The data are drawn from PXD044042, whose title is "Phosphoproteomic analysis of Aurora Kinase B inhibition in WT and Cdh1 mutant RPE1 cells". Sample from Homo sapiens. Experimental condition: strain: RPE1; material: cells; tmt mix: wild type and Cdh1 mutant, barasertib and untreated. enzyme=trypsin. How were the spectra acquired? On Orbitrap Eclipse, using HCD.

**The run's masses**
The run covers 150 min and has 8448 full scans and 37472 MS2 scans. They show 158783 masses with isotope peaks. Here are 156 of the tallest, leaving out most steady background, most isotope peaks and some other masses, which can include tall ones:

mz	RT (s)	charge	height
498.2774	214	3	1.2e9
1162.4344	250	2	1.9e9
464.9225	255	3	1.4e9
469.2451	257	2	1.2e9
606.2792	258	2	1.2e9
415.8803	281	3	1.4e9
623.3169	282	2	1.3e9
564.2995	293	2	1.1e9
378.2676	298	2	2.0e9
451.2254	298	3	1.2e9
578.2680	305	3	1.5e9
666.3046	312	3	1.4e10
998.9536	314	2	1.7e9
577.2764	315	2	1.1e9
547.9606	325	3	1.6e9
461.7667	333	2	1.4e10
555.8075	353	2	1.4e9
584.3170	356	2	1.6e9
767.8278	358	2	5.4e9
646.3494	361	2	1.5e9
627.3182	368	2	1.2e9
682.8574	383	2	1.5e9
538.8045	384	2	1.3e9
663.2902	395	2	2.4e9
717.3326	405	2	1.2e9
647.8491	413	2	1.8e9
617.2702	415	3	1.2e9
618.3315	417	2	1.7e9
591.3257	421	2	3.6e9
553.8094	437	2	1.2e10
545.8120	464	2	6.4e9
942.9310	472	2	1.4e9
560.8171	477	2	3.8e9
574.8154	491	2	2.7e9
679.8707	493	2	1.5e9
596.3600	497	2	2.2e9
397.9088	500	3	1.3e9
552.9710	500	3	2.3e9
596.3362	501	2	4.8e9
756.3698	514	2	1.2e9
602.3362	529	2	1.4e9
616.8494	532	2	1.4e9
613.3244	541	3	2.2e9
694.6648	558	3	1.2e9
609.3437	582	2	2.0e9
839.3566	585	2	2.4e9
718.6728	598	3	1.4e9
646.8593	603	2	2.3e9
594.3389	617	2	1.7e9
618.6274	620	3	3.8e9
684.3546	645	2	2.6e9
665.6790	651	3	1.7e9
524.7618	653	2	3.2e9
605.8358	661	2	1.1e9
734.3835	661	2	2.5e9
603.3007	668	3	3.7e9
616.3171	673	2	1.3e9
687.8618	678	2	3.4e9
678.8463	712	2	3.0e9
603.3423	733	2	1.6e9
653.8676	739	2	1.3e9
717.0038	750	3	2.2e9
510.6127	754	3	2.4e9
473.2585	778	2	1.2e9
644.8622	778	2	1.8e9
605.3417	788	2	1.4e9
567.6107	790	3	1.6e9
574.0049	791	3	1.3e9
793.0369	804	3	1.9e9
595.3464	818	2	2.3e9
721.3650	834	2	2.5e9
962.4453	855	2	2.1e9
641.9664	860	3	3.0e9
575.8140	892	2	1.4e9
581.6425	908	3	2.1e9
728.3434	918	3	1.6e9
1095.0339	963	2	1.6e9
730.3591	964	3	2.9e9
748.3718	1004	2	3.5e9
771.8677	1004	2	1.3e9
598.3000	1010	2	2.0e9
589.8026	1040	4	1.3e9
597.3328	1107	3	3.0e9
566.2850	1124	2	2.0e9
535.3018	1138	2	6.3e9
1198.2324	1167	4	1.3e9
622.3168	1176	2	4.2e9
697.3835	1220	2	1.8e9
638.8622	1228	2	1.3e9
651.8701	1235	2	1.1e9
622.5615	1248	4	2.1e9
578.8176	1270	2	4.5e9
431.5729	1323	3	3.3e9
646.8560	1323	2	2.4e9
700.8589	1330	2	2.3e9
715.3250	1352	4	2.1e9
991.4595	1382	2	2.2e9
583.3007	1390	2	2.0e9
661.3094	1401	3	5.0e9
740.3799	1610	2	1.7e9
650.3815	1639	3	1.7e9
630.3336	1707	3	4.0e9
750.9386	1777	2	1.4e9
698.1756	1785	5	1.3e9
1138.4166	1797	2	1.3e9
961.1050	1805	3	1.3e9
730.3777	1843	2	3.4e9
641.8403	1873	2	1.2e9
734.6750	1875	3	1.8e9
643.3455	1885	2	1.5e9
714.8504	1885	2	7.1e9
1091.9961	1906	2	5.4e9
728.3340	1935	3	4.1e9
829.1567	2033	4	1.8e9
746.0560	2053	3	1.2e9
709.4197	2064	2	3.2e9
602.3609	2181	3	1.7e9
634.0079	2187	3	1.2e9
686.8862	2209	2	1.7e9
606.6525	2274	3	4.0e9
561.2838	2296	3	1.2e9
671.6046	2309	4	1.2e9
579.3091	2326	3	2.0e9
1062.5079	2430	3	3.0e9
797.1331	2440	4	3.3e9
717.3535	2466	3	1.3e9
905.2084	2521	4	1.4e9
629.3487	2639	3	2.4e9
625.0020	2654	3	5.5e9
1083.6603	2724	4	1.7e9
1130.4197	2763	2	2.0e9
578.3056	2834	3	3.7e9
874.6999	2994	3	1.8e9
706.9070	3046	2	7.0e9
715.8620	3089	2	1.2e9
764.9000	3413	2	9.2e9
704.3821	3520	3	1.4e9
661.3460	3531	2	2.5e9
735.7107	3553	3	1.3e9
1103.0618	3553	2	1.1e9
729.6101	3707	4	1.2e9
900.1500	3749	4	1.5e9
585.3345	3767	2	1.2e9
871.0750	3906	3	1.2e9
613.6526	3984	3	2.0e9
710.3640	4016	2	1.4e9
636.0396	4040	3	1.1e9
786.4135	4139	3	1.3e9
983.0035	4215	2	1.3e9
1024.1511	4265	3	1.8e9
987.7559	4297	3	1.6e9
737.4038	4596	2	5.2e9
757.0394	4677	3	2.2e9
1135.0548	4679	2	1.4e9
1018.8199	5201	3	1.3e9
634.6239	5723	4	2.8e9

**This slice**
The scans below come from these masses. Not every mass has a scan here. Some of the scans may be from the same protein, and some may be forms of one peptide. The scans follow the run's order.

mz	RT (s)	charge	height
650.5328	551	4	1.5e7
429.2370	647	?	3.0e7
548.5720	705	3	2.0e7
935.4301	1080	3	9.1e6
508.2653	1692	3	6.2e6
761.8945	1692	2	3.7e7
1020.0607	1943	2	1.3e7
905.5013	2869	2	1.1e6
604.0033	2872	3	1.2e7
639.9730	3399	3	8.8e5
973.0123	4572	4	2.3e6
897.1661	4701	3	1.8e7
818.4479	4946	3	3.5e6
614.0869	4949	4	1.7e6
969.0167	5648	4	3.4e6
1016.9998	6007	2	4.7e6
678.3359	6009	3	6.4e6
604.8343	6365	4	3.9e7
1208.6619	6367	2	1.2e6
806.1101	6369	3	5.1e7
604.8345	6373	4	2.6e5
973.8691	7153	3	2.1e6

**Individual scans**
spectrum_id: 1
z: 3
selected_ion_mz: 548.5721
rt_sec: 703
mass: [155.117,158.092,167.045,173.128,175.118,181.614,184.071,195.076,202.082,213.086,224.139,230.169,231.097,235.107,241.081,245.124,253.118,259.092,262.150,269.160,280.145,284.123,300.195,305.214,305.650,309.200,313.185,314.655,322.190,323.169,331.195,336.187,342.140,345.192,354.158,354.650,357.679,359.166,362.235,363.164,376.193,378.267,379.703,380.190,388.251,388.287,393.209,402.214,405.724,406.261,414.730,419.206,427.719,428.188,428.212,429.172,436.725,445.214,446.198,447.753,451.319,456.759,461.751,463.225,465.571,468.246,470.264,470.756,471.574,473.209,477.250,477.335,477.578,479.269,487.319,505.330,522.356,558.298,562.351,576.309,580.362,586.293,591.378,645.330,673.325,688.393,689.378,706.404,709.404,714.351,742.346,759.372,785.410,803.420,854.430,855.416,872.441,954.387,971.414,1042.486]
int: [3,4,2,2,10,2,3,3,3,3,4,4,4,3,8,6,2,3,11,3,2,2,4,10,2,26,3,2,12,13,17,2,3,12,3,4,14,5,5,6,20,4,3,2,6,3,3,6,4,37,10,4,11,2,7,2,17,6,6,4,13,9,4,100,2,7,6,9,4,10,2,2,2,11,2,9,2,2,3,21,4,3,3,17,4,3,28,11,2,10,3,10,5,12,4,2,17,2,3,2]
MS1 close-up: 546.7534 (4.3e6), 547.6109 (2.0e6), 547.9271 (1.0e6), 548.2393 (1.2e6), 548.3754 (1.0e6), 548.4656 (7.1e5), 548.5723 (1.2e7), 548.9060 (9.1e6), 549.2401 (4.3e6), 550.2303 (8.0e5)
Rank 1: (+304.21)-TVS(+79.97)DNS(+79.97)LSNSR
Chance of being right: 0.99
Ion assignments:
158.092 y(1)-17
175.118 y(1)
184.071 SN-18 internal
202.082 SN internal
245.124 y(2)-17
262.150 y(2)
280.145 y(5)-17^2+
305.214 whole tag
323.169 y(6)-98^2+
359.166 y(3)-17
376.193 y(3)
378.267 a(1)
380.190 y(7)-98^2+
406.261 b(1)
445.214 y(4)-18
446.198 y(4)-17
463.225 y(4)
477.335 a(2)
487.319 b(2)-18
505.330 b(2)
558.298 y(5)-18
576.309 y(5)
645.330 y(6)-98
689.378 b(4)-98
759.372 y(7)-98
803.420 b(5)-98

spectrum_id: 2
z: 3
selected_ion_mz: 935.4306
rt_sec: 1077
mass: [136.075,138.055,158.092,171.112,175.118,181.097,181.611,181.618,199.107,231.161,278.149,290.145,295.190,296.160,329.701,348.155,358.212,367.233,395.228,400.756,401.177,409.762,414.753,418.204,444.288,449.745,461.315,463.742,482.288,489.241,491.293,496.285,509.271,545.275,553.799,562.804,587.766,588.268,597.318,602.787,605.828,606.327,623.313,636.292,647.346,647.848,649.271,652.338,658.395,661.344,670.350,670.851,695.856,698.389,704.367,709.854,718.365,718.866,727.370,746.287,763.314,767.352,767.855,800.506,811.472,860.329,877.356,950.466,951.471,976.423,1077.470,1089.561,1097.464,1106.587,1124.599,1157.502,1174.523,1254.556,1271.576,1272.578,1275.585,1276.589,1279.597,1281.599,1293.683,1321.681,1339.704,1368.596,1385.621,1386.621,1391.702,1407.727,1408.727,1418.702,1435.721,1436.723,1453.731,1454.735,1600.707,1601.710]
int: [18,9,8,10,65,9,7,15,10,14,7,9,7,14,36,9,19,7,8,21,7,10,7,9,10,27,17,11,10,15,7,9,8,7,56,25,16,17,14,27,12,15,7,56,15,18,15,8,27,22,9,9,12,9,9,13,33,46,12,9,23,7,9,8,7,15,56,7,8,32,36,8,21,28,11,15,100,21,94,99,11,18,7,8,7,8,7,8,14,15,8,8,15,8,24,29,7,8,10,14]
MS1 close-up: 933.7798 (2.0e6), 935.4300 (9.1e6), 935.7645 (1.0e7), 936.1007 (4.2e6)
Rank 1: (+304.21)-RQS(+79.97)GLYDSQNPPTVNNC(+57.02)AQDR
Chance of being right: 0.99
Ion assignments:
136.075 imm Y
158.092 y(1)-17
171.112 GL internal
175.118 y(1)
181.097 PT-18 internal
199.107 PT internal
231.161 b(1)^2+
278.149 PPT-18 internal
290.145 y(2)
295.190 b(2)^2+
296.160 PPT internal
329.701 b(3)-98^2+
358.212 b(4)-98^2+
395.228 PPTV internal
401.177 y(3)-17
414.753 b(5)-98^2+
418.204 y(3)
461.315 b(1)
463.742 b(5)^2+
489.241 y(4)
496.285 b(6)-98^2+
509.271 PPTVN internal
545.275 b(6)^2+
553.799 b(7)-98^2+
587.766 y(10)^2+
588.268 y(10)^2+ iso1
597.318 b(8)-98^2+
602.787 b(7)^2+
623.313 PPTVNN internal
636.292 y(11)^2+
649.271 y(5)
658.395 b(3)-98
661.344 b(9)-98^2+
718.365 b(10)-98^2+
718.866 b(10)-98^2+ iso1
746.287 y(6)-17
763.314 y(6)
767.352 b(10)^2+
767.855 b(10)^2+ iso1
860.329 y(7)-17
877.356 y(7)
976.423 y(8)
1077.470 y(9)
1106.587 b(7)-98
1157.502 y(10)-17
1174.523 y(10)
1254.556 y(11)-17
1271.576 y(11)
1272.578 y(11) iso1
1321.681 b(9)-98
1368.596 y(12)-17
1385.621 y(12)
1386.621 y(12) iso1
1435.721 b(10)-98
1436.723 b(10)-98 iso1
1600.707 y(14)
1601.710 y(14) iso1

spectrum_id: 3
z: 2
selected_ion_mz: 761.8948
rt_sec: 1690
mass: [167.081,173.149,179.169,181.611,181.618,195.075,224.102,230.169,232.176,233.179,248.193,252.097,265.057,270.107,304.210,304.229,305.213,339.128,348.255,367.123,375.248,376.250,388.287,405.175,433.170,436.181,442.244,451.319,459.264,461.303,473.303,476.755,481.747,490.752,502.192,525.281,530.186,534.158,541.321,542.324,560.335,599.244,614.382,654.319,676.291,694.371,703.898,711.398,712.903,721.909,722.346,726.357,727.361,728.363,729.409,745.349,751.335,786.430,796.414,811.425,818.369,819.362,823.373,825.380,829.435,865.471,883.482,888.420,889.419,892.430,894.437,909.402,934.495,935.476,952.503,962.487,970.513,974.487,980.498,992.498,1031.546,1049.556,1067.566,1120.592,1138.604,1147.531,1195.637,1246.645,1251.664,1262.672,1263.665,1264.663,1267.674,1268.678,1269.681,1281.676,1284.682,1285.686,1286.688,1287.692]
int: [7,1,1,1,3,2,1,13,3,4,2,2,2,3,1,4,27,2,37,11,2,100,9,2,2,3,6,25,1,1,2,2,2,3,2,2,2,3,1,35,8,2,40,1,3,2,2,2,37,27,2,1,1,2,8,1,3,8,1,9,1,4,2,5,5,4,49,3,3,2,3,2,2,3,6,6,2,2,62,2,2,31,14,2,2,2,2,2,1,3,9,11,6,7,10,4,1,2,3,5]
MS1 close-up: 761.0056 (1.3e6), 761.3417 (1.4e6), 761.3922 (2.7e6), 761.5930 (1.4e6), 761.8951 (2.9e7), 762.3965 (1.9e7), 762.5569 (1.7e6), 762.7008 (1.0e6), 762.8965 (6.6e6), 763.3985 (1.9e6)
Rank 1: (+304.21)-APS(+79.97)PGDYK(+304.21)
Chance of being right: 0.99
Ion assignments:
265.057 PS(+79.97) internal
270.107 PGD internal
305.213 whole tag
348.255 a(1)
376.250 b(1)
433.170 PGDY internal
442.244 y(5)^2+
451.319 y(1)
473.303 b(2)
476.755 y(6)-98^2+
525.281 y(7)-98^2+
534.158 PS(+79.97)PGD internal
542.324 b(3)-98
614.382 y(2)
711.398 y(3)-18
712.903 precursor-98^2+
729.409 y(3)
786.430 y(4)
811.425 b(6)-98
865.471 y(5)-18
883.482 y(5)
909.402 b(6)
952.503 y(6)-98
974.487 b(7)-98
1049.556 y(7)-98
1147.531 y(7)

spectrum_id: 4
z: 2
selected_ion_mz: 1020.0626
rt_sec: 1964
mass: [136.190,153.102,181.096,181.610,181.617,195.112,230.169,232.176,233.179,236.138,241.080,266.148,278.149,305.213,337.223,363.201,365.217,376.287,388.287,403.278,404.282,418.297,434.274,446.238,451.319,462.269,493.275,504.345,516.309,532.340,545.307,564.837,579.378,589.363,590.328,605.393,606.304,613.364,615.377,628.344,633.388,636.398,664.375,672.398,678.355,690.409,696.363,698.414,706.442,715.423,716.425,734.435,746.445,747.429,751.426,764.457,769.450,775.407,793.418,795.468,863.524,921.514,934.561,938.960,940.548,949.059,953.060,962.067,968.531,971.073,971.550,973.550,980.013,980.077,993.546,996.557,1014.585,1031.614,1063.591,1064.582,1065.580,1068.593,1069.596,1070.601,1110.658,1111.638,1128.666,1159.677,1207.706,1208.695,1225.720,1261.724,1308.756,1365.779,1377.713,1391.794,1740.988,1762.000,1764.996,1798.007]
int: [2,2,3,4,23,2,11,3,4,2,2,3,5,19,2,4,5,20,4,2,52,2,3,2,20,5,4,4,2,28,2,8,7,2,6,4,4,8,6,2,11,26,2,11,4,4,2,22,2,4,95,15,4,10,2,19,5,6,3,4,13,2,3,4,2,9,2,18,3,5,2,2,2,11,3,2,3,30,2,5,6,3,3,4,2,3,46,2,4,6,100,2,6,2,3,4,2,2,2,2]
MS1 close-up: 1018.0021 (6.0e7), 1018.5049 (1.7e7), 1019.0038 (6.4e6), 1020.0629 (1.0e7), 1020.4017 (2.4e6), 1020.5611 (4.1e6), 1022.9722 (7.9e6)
Rank 1: (+304.21)-VQTT(+79.97)PPPAVQGQK(+304.21)
Chance of being right: 0.99
Ion assignments:
195.112 PP internal
266.148 PPA internal
305.213 whole tag
363.201 PPPA internal
365.217 PPAV internal
376.287 a(1)
404.282 b(1)
451.319 y(1)
462.269 PPPAV internal
493.275 PPAVQ internal
504.345 a(2)
516.309 y(7)^2+
532.340 b(2)
564.837 y(8)^2+
579.378 y(2)
590.328 PPPAVQ internal
605.393 a(3)
613.364 y(9)^2+
615.377 b(3)-18
633.388 b(3)
636.398 y(3)
716.425 b(4)-98
746.445 y(4)-18
747.429 y(4)-17
764.457 y(4)
863.524 y(5)
934.561 y(6)
971.073 precursor-98^2+
1014.585 y(7)-17
1031.614 y(7)
1111.638 y(8)-17
1128.666 y(8)
1208.695 y(9)-17
1225.720 y(9)
1308.756 y(10)-98

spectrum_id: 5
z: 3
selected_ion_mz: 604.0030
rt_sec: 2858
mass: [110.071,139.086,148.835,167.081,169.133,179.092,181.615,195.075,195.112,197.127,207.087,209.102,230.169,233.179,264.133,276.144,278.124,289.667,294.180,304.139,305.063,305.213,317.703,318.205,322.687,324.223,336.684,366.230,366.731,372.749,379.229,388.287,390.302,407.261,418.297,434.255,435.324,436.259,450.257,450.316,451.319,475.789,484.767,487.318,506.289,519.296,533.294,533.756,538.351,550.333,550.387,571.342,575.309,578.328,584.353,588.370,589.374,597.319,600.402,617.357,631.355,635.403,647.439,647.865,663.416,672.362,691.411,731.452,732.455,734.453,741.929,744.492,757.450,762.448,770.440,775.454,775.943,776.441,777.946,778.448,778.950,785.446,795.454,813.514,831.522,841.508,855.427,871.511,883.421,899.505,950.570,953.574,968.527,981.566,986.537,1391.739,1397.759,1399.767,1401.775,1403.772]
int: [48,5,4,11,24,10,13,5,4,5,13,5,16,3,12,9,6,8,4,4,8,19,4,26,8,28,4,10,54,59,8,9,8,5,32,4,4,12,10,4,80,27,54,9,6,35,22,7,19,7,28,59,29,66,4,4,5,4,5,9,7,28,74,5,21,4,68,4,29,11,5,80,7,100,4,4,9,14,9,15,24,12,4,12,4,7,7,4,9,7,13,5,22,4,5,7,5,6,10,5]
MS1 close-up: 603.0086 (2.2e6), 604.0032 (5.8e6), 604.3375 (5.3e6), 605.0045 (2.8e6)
Rank 1: (+304.21)-LC(+57.02)LAHS(+79.97)PPVK(+304.21)
Chance of being right: 0.99
Ion assignments:
110.071 imm H
169.133 PV-28 internal
195.112 PP internal
197.127 PV internal
209.102 AH internal
294.180 PPV internal
305.063 HS(+79.97) internal
305.213 whole tag
324.223 y(3)^2+
372.749 y(4)^2+
390.302 a(1)
407.261 y(5)-98^2+
418.297 b(1)
450.257 b(5)^2+
451.319 y(1)
475.789 y(6)-98^2+
484.767 b(6)-98^2+
533.294 b(7)-98^2+
533.756 b(6)^2+
550.333 a(2)
550.387 y(2)
571.342 precursor-98^3+
578.328 b(2)
631.355 b(9)-98^2+
647.439 y(3)
647.865 y(9)-98^2+
663.416 a(3)
691.411 b(3)
734.453 a(4)
744.492 y(4)
762.448 b(4)
813.514 y(5)-98
871.511 a(5)
899.505 b(5)
950.570 y(6)-98
968.527 b(6)-98

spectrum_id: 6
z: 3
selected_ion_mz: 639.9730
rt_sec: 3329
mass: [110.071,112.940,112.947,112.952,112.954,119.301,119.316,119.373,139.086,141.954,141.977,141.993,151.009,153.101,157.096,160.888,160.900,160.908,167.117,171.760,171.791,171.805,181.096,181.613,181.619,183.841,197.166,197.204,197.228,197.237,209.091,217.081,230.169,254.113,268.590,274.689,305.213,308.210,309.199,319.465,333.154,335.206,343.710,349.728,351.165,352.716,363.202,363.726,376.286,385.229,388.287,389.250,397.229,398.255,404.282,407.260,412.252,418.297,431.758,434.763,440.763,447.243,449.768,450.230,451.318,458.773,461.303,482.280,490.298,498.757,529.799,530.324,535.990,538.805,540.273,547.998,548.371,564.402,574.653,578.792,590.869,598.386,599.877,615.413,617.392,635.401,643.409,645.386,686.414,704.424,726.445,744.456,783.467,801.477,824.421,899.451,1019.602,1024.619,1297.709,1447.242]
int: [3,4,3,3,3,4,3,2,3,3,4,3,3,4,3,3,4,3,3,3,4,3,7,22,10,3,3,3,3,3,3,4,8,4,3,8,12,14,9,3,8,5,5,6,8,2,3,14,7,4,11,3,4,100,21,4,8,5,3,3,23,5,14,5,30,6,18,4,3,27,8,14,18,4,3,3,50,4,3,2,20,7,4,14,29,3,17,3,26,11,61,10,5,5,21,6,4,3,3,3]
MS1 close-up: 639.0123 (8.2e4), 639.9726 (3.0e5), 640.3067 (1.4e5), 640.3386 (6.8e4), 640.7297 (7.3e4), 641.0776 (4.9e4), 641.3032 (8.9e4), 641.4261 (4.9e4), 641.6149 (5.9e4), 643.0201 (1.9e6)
Rank 1: (+304.21)-VGS(+79.97)LT(+79.97)PPSS(+79.97)PK(+304.21)
Chance of being right: 0.95
Also possible: (+304.21)-VGS(+79.97)LT(+79.97)PPS(+79.97)SPK(+304.21), probability 0.05
Ion assignments, assuming the first:
274.689 y(2)^2+
305.213 whole tag
309.199 y(3)-98^2+
352.716 y(4)-98^2+
376.286 a(1)
404.282 b(1)
449.768 y(6)-98^2+
450.230 y(5)^2+
451.318 y(1)
461.303 b(2)
498.757 y(6)^2+
530.324 b(3)-98
540.273 y(7)-98^2+
548.371 y(2)
617.392 y(3)-98
643.409 b(4)-98
704.424 y(4)-98
801.477 y(5)-98
824.421 b(5)-98
899.451 y(5)

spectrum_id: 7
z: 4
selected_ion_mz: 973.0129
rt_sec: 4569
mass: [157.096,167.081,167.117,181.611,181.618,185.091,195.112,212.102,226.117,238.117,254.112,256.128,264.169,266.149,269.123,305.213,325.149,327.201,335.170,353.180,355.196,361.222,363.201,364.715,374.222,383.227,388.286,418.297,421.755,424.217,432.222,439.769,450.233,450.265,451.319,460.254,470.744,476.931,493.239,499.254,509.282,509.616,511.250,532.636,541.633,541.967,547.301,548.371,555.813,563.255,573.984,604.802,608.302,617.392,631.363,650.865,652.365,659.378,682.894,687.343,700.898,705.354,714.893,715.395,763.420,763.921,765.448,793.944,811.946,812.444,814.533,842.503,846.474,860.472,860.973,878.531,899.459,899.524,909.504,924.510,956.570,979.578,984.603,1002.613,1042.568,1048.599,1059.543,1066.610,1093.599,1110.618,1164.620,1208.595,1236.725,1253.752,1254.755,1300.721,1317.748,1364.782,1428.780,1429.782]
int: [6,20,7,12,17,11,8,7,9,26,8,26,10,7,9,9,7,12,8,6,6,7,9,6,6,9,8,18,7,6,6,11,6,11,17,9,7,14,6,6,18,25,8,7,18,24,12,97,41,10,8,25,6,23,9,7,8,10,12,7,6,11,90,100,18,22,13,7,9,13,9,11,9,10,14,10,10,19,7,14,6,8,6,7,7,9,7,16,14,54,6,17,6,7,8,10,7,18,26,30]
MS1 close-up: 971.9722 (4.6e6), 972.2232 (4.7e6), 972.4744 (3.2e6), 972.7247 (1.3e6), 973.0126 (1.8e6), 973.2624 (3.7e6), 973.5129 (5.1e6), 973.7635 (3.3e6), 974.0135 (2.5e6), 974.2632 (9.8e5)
Rank 1: (+304.21)-LM(+15.99)SLLTSPHQPPPPPPASASPSAVPNGPQS(+79.97)PK(+304.21)
Chance of being right: 0.99
Ion assignments:
157.096 SP-28 internal
167.081 SP-18 internal
167.117 PP-28 internal
185.091 SP internal
195.112 PP internal
212.102 PN internal
226.117 QP internal
238.117 PAS-18 internal
256.128 PAS internal
266.149 PPA internal
269.123 PNG internal
305.213 whole tag
353.180 PPAS internal
355.196 PSAV internal
363.201 PPPA internal
418.297 b(1)
421.755 y(5)-98^2+
424.217 PPASA internal
450.233 PPPAS internal
450.265 y(6)-98^2+
451.319 y(1)
460.254 PPPPA internal
470.744 y(5)^2+
499.254 y(6)^2+
511.250 PPASAS internal
548.371 y(2)
555.813 y(8)-98^2+
604.802 y(8)^2+
617.392 y(3)-98
650.865 b(9)^2+
652.365 b(3)
714.893 b(10)^2+
715.395 b(10)^2+ iso1
763.420 b(11)^2+
763.921 b(11)^2+ iso1
765.448 b(4)
811.946 b(12)^2+
812.444 b(12)^2+ iso1
814.533 b(5)-64
842.503 y(5)-98
860.472 b(13)^2+
860.973 b(13)^2+ iso1
878.531 b(5)
899.524 y(6)-98
979.578 b(6)
1002.613 b(7)-64
1048.599 b(7)-18
1066.610 b(7)
1110.618 y(8)-98
1208.595 y(8)
1236.725 b(9)-64
1300.721 b(9)
1364.782 b(10)-64
1428.780 b(10)
1429.782 b(10) iso1

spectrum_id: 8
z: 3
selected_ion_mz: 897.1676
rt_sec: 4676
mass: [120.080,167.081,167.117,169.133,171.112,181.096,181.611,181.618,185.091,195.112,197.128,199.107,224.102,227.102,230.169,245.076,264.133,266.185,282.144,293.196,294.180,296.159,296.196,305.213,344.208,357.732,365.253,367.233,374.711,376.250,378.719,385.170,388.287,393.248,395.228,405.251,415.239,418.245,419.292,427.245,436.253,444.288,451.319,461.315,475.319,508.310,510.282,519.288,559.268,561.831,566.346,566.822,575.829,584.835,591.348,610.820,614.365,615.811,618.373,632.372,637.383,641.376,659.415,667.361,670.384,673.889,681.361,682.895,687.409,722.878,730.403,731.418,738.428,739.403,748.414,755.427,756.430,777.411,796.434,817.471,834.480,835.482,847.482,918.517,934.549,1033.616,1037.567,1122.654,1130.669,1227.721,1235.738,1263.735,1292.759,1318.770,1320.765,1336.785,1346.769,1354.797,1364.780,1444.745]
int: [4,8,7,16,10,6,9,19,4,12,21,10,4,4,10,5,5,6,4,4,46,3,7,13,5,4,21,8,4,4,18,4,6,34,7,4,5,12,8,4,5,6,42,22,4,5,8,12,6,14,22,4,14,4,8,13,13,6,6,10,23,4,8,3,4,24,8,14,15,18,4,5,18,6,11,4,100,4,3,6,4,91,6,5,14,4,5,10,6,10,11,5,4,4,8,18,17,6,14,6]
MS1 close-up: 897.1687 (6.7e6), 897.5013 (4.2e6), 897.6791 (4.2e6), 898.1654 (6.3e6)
Rank 1: (+304.21)-RPES(+79.97)PPSILTPPVVPTADK(+304.21)
Chance of being right: 0.98
Ion assignments:
167.081 PS-18 internal
167.117 PP-28 internal
169.133 PV-28 internal
171.112 TP-28 internal
181.096 TP-18 internal
185.091 PS internal
195.112 PP internal
197.128 PV internal
199.107 TP internal
227.102 PE internal
264.133 PPS-18 internal
282.144 PPS internal
294.180 PPV internal
296.159 TPP internal
296.196 PVV internal
305.213 whole tag
344.208 b(3)^2+
378.719 b(4)-98^2+
385.170 PTAD internal
393.248 PPVV internal
395.228 PPSI internal
418.245 y(5)^2+
427.245 b(5)-98^2+
451.319 y(1)
461.315 b(1)
508.310 y(7)-18^2+
519.288 b(7)-98^2+
559.268 b(7)-18^2+
566.346 y(2)
575.829 b(8)-98^2+
591.348 PPVVPT internal
614.365 y(9)^2+
615.811 b(8)-18^2+
632.372 b(9)-98^2+
637.383 y(3)
659.415 a(3)
670.384 b(3)-17
681.361 b(9)^2+
682.895 b(10)-98^2+
687.409 b(3)
722.878 b(10)-18^2+
731.418 b(11)-98^2+
738.428 y(4)
756.430 b(4)-98
817.471 y(5)-18
835.482 y(5)
934.549 y(6)
1033.616 y(7)
1037.567 b(7)-98
1130.669 y(8)
1227.721 y(9)
1263.735 b(9)-98
1364.780 b(10)-98
1444.745 b(10)-18

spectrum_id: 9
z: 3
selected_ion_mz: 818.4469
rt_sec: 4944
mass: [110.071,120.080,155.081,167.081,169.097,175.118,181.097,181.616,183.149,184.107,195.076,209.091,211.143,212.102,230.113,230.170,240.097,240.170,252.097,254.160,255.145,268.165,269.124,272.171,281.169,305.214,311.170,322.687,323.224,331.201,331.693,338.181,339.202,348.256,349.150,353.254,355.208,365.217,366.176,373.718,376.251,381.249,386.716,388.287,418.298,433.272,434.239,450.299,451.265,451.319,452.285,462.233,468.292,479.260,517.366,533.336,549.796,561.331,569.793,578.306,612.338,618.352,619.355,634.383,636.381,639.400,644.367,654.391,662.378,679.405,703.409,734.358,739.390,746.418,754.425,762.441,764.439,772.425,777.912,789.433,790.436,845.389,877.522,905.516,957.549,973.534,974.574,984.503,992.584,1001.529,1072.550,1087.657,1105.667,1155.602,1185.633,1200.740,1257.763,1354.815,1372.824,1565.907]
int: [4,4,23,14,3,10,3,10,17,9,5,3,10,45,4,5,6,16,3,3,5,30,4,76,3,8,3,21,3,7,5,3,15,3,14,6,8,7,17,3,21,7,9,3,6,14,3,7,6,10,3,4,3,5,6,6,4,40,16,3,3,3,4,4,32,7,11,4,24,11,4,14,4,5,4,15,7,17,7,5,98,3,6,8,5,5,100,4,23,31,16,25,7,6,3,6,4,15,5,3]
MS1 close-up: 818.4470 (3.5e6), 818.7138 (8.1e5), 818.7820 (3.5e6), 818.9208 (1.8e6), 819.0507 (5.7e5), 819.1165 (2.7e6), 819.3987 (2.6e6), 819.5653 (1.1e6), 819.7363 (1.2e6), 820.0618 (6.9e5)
Rank 1: (+304.21)-AGQTQPNPGILPIQPALT(+79.97)PR
Chance of being right: 0.99
Ion assignments:
155.081 PG internal
169.097 PA internal
175.118 y(1)
183.149 LP-28 internal
184.107 PN-28 internal
211.143 LP internal
212.102 PN internal
230.113 QT internal
254.160 y(2)-18
255.145 y(2)-17
268.165 PGI internal
269.124 NPG internal
272.171 y(2)
305.214 whole tag
339.202 PIQ internal
348.256 a(1)
355.208 y(3)-98
366.176 PNPG internal
376.251 b(1)
381.249 PGIL internal
433.272 b(2)
452.285 LPIQ internal
468.292 y(4)-98
479.260 PNPGI internal
533.336 a(3)
561.331 b(3)
634.383 a(4)
636.381 y(6)-98
644.367 b(4)-18
662.378 b(4)
734.358 y(6)
762.441 a(5)
764.439 y(7)-98
772.425 b(5)-18
790.436 b(5)
845.389 y(7)-17
877.522 y(8)-98
973.534 a(7)
974.574 y(9)-98
984.503 b(7)-17
1001.529 b(7)
1072.550 y(9)
1087.657 y(10)-98
1155.602 b(9)
1185.633 y(10)
1200.740 y(11)-98
1257.763 y(12)-98
1354.815 y(13)-98
1565.907 y(15)-98

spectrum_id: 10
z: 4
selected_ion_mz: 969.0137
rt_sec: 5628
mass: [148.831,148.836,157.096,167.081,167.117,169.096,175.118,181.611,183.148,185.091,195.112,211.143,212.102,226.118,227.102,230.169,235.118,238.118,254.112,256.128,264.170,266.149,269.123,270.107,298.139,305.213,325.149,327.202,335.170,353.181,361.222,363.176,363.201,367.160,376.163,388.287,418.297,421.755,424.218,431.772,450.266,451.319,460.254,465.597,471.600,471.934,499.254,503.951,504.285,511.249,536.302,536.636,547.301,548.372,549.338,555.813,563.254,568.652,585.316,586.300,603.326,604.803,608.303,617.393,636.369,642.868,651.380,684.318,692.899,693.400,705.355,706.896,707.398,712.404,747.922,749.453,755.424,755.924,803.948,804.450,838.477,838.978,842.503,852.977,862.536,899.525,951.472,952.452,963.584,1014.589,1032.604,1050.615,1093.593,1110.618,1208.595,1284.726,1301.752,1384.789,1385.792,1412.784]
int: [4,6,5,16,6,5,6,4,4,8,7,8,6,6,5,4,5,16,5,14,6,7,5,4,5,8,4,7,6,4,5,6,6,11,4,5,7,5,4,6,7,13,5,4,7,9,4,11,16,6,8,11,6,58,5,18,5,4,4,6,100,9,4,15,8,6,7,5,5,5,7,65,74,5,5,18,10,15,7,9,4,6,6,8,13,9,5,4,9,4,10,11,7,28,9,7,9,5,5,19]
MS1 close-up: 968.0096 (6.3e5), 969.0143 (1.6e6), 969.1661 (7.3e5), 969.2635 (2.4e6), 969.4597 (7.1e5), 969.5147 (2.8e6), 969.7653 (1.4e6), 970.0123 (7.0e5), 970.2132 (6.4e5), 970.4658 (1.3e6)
Compared with scan 7, the neutral mass is about 16.00 Da lighter. Recurring here: scan 7's b(1), y(1), y(2), y(6)^2+, y(8) and y(8)^2+. Moved by the same mass: scan 7's b(3) to 636.369, b(4) to 749.453, b(5) to 862.536, b(6) to 963.584, b(7) to 1050.615.
Rank 1: (+304.21)-LMSLLTSPHQPPPPPPASASPSAVPNGPQS(+79.97)PK(+304.21)
Chance of being right: 0.99
Ion assignments:
238.118 PAS-18 internal
256.128 PAS internal
266.149 PPA internal
269.123 PNG internal
305.213 whole tag
353.181 PPAS internal
363.176 PHQ internal
363.201 PPPA internal
418.297 b(1)
421.755 y(5)-98^2+
424.218 PPASA internal
450.266 y(6)-98^2+
451.319 y(1)
460.254 PPPPA internal
499.254 y(6)^2+
511.249 PPASAS internal
548.372 y(2)
549.338 b(2)
555.813 y(8)-98^2+
604.803 y(8)^2+
617.393 y(3)-98
636.369 b(3)
642.868 b(9)^2+
706.896 b(10)^2+
707.398 b(10)^2+ iso1
749.453 b(4)
755.424 b(11)^2+
755.924 b(11)^2+ iso1
803.948 b(12)^2+
804.450 b(12)^2+ iso1
842.503 y(5)-98
862.536 b(5)
899.525 y(6)-98
963.584 b(6)
1032.604 b(7)-18
1050.615 b(7)
1110.618 y(8)-98
1208.595 y(8)
1284.726 b(9)
1384.789 a(10)
1385.792 a(10) iso1
1412.784 b(10)

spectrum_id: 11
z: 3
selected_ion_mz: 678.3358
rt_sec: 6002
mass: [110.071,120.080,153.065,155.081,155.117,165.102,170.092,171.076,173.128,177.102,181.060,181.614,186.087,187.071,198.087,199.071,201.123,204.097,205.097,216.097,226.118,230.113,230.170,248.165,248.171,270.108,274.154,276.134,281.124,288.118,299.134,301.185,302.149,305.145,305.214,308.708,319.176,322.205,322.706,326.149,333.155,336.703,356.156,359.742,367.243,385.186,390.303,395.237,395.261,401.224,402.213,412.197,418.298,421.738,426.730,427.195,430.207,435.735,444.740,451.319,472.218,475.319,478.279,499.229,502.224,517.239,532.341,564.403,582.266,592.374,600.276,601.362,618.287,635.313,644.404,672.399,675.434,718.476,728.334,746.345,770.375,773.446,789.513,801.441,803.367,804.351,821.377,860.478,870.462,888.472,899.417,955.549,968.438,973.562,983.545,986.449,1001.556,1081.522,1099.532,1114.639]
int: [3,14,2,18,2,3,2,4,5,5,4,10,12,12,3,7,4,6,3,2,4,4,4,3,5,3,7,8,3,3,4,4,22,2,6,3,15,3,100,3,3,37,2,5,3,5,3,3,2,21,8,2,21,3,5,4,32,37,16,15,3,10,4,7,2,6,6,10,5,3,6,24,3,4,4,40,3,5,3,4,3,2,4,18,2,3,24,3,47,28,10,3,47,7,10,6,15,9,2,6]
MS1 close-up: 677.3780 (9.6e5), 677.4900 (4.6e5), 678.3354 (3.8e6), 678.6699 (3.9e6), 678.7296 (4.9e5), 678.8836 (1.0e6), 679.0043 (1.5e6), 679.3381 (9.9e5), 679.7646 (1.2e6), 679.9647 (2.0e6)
Rank 1: (+304.21)-LGGS(+79.97)AESLIPGFQSTQG
Chance of being right: 0.99
Ion assignments:
120.080 imm F
186.087 y(2)-18
187.071 y(2)-17
204.097 y(2)
288.118 y(3)-17
302.149 PGF internal
305.145 y(3)
305.214 whole tag
333.155 GFQ internal
390.303 a(1)
418.298 b(1)
430.207 PGFQ internal
475.319 b(2)
502.224 y(5)-18
517.239 PGFQS internal
532.341 b(3)
601.362 b(4)-98
618.287 PGFQST internal
672.399 b(5)-98
770.375 b(5)
801.441 b(6)-98
803.367 y(8)-18
804.351 y(8)-17
821.377 y(8)
888.472 b(7)-98
899.417 b(6)
968.438 b(7)-18
986.449 b(7)
1001.556 b(8)-98
1081.522 b(8)-18
1099.532 b(8)
1114.639 b(9)-98

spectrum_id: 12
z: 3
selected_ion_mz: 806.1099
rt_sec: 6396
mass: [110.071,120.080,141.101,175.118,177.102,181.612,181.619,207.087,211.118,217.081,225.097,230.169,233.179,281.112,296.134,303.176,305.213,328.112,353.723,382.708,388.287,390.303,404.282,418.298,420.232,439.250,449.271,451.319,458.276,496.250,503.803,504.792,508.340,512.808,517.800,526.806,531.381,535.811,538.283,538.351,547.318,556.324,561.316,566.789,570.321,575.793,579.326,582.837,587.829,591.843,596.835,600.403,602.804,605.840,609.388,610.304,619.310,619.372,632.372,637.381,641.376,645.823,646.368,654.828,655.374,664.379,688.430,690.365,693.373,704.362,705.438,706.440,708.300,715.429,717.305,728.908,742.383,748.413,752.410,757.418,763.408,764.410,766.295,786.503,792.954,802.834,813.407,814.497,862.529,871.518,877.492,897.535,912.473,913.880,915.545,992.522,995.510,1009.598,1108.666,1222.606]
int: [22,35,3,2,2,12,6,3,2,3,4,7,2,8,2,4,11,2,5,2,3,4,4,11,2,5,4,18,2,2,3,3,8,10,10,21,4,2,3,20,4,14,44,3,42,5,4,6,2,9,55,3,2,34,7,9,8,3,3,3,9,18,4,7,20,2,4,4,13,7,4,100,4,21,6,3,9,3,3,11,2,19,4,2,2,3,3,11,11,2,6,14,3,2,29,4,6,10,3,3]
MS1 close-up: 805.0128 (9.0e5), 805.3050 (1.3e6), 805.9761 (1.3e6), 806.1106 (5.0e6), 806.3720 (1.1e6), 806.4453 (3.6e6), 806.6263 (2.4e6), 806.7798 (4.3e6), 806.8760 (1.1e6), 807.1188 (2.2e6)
Rank 1: (+304.21)-ILS(+79.97)DVTHSAVFGVPASK(+304.21)
Chance of being right: 0.99
Ion assignments:
110.071 imm H
120.080 imm F
207.087 HS-18 internal
225.097 HS internal
296.134 HSA internal
305.213 whole tag
353.723 y(4)^2+
390.303 a(1)
418.298 b(1)
451.319 y(1)
526.806 b(7)-98^2+
531.381 b(2)
538.351 y(2)
566.789 b(7)-18^2+
570.321 b(8)-98^2+
575.793 b(7)^2+
600.403 b(3)-98
605.840 b(9)-98^2+
609.388 y(3)
610.304 b(8)-18^2+
619.310 b(8)^2+
645.823 b(9)-18^2+
654.828 b(9)^2+
655.374 b(10)-98^2+
688.430 y(4)-18
704.362 b(10)^2+
706.440 y(4)
715.429 b(4)-98
728.908 b(11)-98^2+
757.418 b(12)-98^2+
813.407 b(4)
814.497 b(5)-98
862.529 y(6)
912.473 b(5)
915.545 b(6)-98
995.510 b(6)-18
1009.598 y(7)
1108.666 y(8)

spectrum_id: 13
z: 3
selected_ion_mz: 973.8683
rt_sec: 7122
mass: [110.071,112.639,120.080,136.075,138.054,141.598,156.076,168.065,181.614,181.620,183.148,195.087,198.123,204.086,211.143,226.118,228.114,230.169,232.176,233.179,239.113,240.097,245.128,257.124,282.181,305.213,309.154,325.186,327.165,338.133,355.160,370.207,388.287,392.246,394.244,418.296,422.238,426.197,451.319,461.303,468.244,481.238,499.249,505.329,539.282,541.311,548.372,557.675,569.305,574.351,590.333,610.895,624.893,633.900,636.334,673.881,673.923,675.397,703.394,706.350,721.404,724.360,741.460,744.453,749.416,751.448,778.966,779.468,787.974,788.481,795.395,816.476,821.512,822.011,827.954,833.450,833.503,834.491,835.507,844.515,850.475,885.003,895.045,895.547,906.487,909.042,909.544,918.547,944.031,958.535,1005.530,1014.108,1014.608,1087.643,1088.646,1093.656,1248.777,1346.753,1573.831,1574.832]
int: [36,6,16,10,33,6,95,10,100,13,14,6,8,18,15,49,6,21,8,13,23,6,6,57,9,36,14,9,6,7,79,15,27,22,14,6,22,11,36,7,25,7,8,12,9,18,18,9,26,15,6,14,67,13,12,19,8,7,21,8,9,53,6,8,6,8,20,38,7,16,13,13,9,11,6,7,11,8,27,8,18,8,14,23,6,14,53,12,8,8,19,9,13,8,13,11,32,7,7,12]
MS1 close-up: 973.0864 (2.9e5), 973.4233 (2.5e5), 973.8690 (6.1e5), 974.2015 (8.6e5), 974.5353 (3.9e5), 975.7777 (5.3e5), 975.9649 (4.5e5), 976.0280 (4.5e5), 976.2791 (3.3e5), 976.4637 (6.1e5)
Rank 1: (+304.21)-SIS(+79.97)EIK(+304.21)PPNLFPLAPQEITH
Chance of being right: 0.99
Ion assignments:
110.071 imm H
120.080 imm F
156.076 y(1)
239.113 y(2)-18
257.124 y(2)
282.181 PLA internal
305.213 whole tag
309.154 PPN internal
325.186 PNL internal
355.160 PQE internal
370.207 y(3)
392.246 b(1)
422.238 PPNL internal
426.197 APQE internal
468.244 PQEI internal
481.238 y(4)-18
499.249 y(4)
505.329 b(2)
569.305 PPNLF internal
574.351 b(3)-98
624.893 b(6)-98^2+
636.334 PLAPQE internal
673.881 b(6)^2+
703.394 b(4)-98
706.350 y(6)-18
724.360 y(6)
741.460 K(+304.21)PPN internal
778.966 b(9)-98^2+
779.468 b(9)-98^2+ iso1
795.395 y(7)
816.476 b(5)-98
827.954 b(9)^2+
835.507 b(10)-98^2+
909.042 b(11)-98^2+
1005.530 y(9)
1014.108 b(13)-98^2+
1014.608 b(13)-98^2+ iso1
1248.777 b(6)-98
1346.753 b(6)
1573.831 y(14)
1574.832 y(14) iso1

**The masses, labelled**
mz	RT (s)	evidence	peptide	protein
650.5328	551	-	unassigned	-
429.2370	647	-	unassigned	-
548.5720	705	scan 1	(+304.21)-TVS(+79.97)DNS(+79.97)LSNSR	FNBP1
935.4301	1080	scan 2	(+304.21)-RQS(+79.97)GLYDSQNPPTVNNC(+57.02)AQDR	FNBP1
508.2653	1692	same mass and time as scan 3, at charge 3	(+304.21)-APS(+79.97)PGDYK(+304.21)	MLLT6
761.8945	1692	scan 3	(+304.21)-APS(+79.97)PGDYK(+304.21)	MLLT6
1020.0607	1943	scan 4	(+304.21)-VQTT(+79.97)PPPAVQGQK(+304.21)	AAK1
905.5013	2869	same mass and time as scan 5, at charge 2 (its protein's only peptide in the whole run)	(+304.21)-LC(+57.02)LAHS(+79.97)PPVK(+304.21)	PPP1R3C (rests on one peptide)
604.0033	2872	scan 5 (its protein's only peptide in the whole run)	(+304.21)-LC(+57.02)LAHS(+79.97)PPVK(+304.21)	PPP1R3C (rests on one peptide)
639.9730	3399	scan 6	(+304.21)-VGS(+79.97)LT(+79.97)PPSS(+79.97)PK(+304.21) (site uncertain)	AAK1
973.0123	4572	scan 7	(+304.21)-LM(+15.99)SLLTSPHQPPPPPPASASPSAVPNGPQS(+79.97)PK(+304.21)	FNBP1
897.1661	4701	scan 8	(+304.21)-RPES(+79.97)PPSILTPPVVPTADK(+304.21)	MLLT6
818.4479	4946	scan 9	(+304.21)-AGQTQPNPGILPIQPALT(+79.97)PR	AAK1
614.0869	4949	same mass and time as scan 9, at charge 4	(+304.21)-AGQTQPNPGILPIQPALT(+79.97)PR	AAK1
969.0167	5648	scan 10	(+304.21)-LMSLLTSPHQPPPPPPASASPSAVPNGPQS(+79.97)PK(+304.21)	FNBP1
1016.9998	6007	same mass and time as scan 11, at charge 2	(+304.21)-LGGS(+79.97)AESLIPGFQSTQG	AAK1
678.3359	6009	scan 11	(+304.21)-LGGS(+79.97)AESLIPGFQSTQG	AAK1
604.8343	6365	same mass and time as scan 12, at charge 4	(+304.21)-ILS(+79.97)DVTHSAVFGVPASK(+304.21)	AAK1
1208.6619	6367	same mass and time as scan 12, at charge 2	(+304.21)-ILS(+79.97)DVTHSAVFGVPASK(+304.21)	AAK1
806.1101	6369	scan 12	(+304.21)-ILS(+79.97)DVTHSAVFGVPASK(+304.21)	AAK1
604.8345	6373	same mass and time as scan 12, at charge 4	(+304.21)-ILS(+79.97)DVTHSAVFGVPASK(+304.21)	AAK1
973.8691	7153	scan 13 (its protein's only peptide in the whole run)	(+304.21)-SIS(+79.97)EIK(+304.21)PPNLFPLAPQEITH	NT5C2 (rests on one peptide)

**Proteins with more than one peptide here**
- Scans 1, 2, 7 and 10: 3 peptides of Formin-binding protein 1 (FNBP1, Q96RU3). These scans cover residues 294-304, 330-361 and 495-515 of its 617 residues.
- Scans 3 and 8: 2 peptides of Protein AF-17 (MLLT6, P55198). These scans cover residues 255-273 and 421-428 of its 1093 residues.
- Scans 4, 6, 9, 11 and 12: 5 peptides of AP2-associated protein kinase 1 (AAK1, Q2M2I8). These scans cover residues 372-391, 603-626, 635-651 and 728-744 of its 961 residues.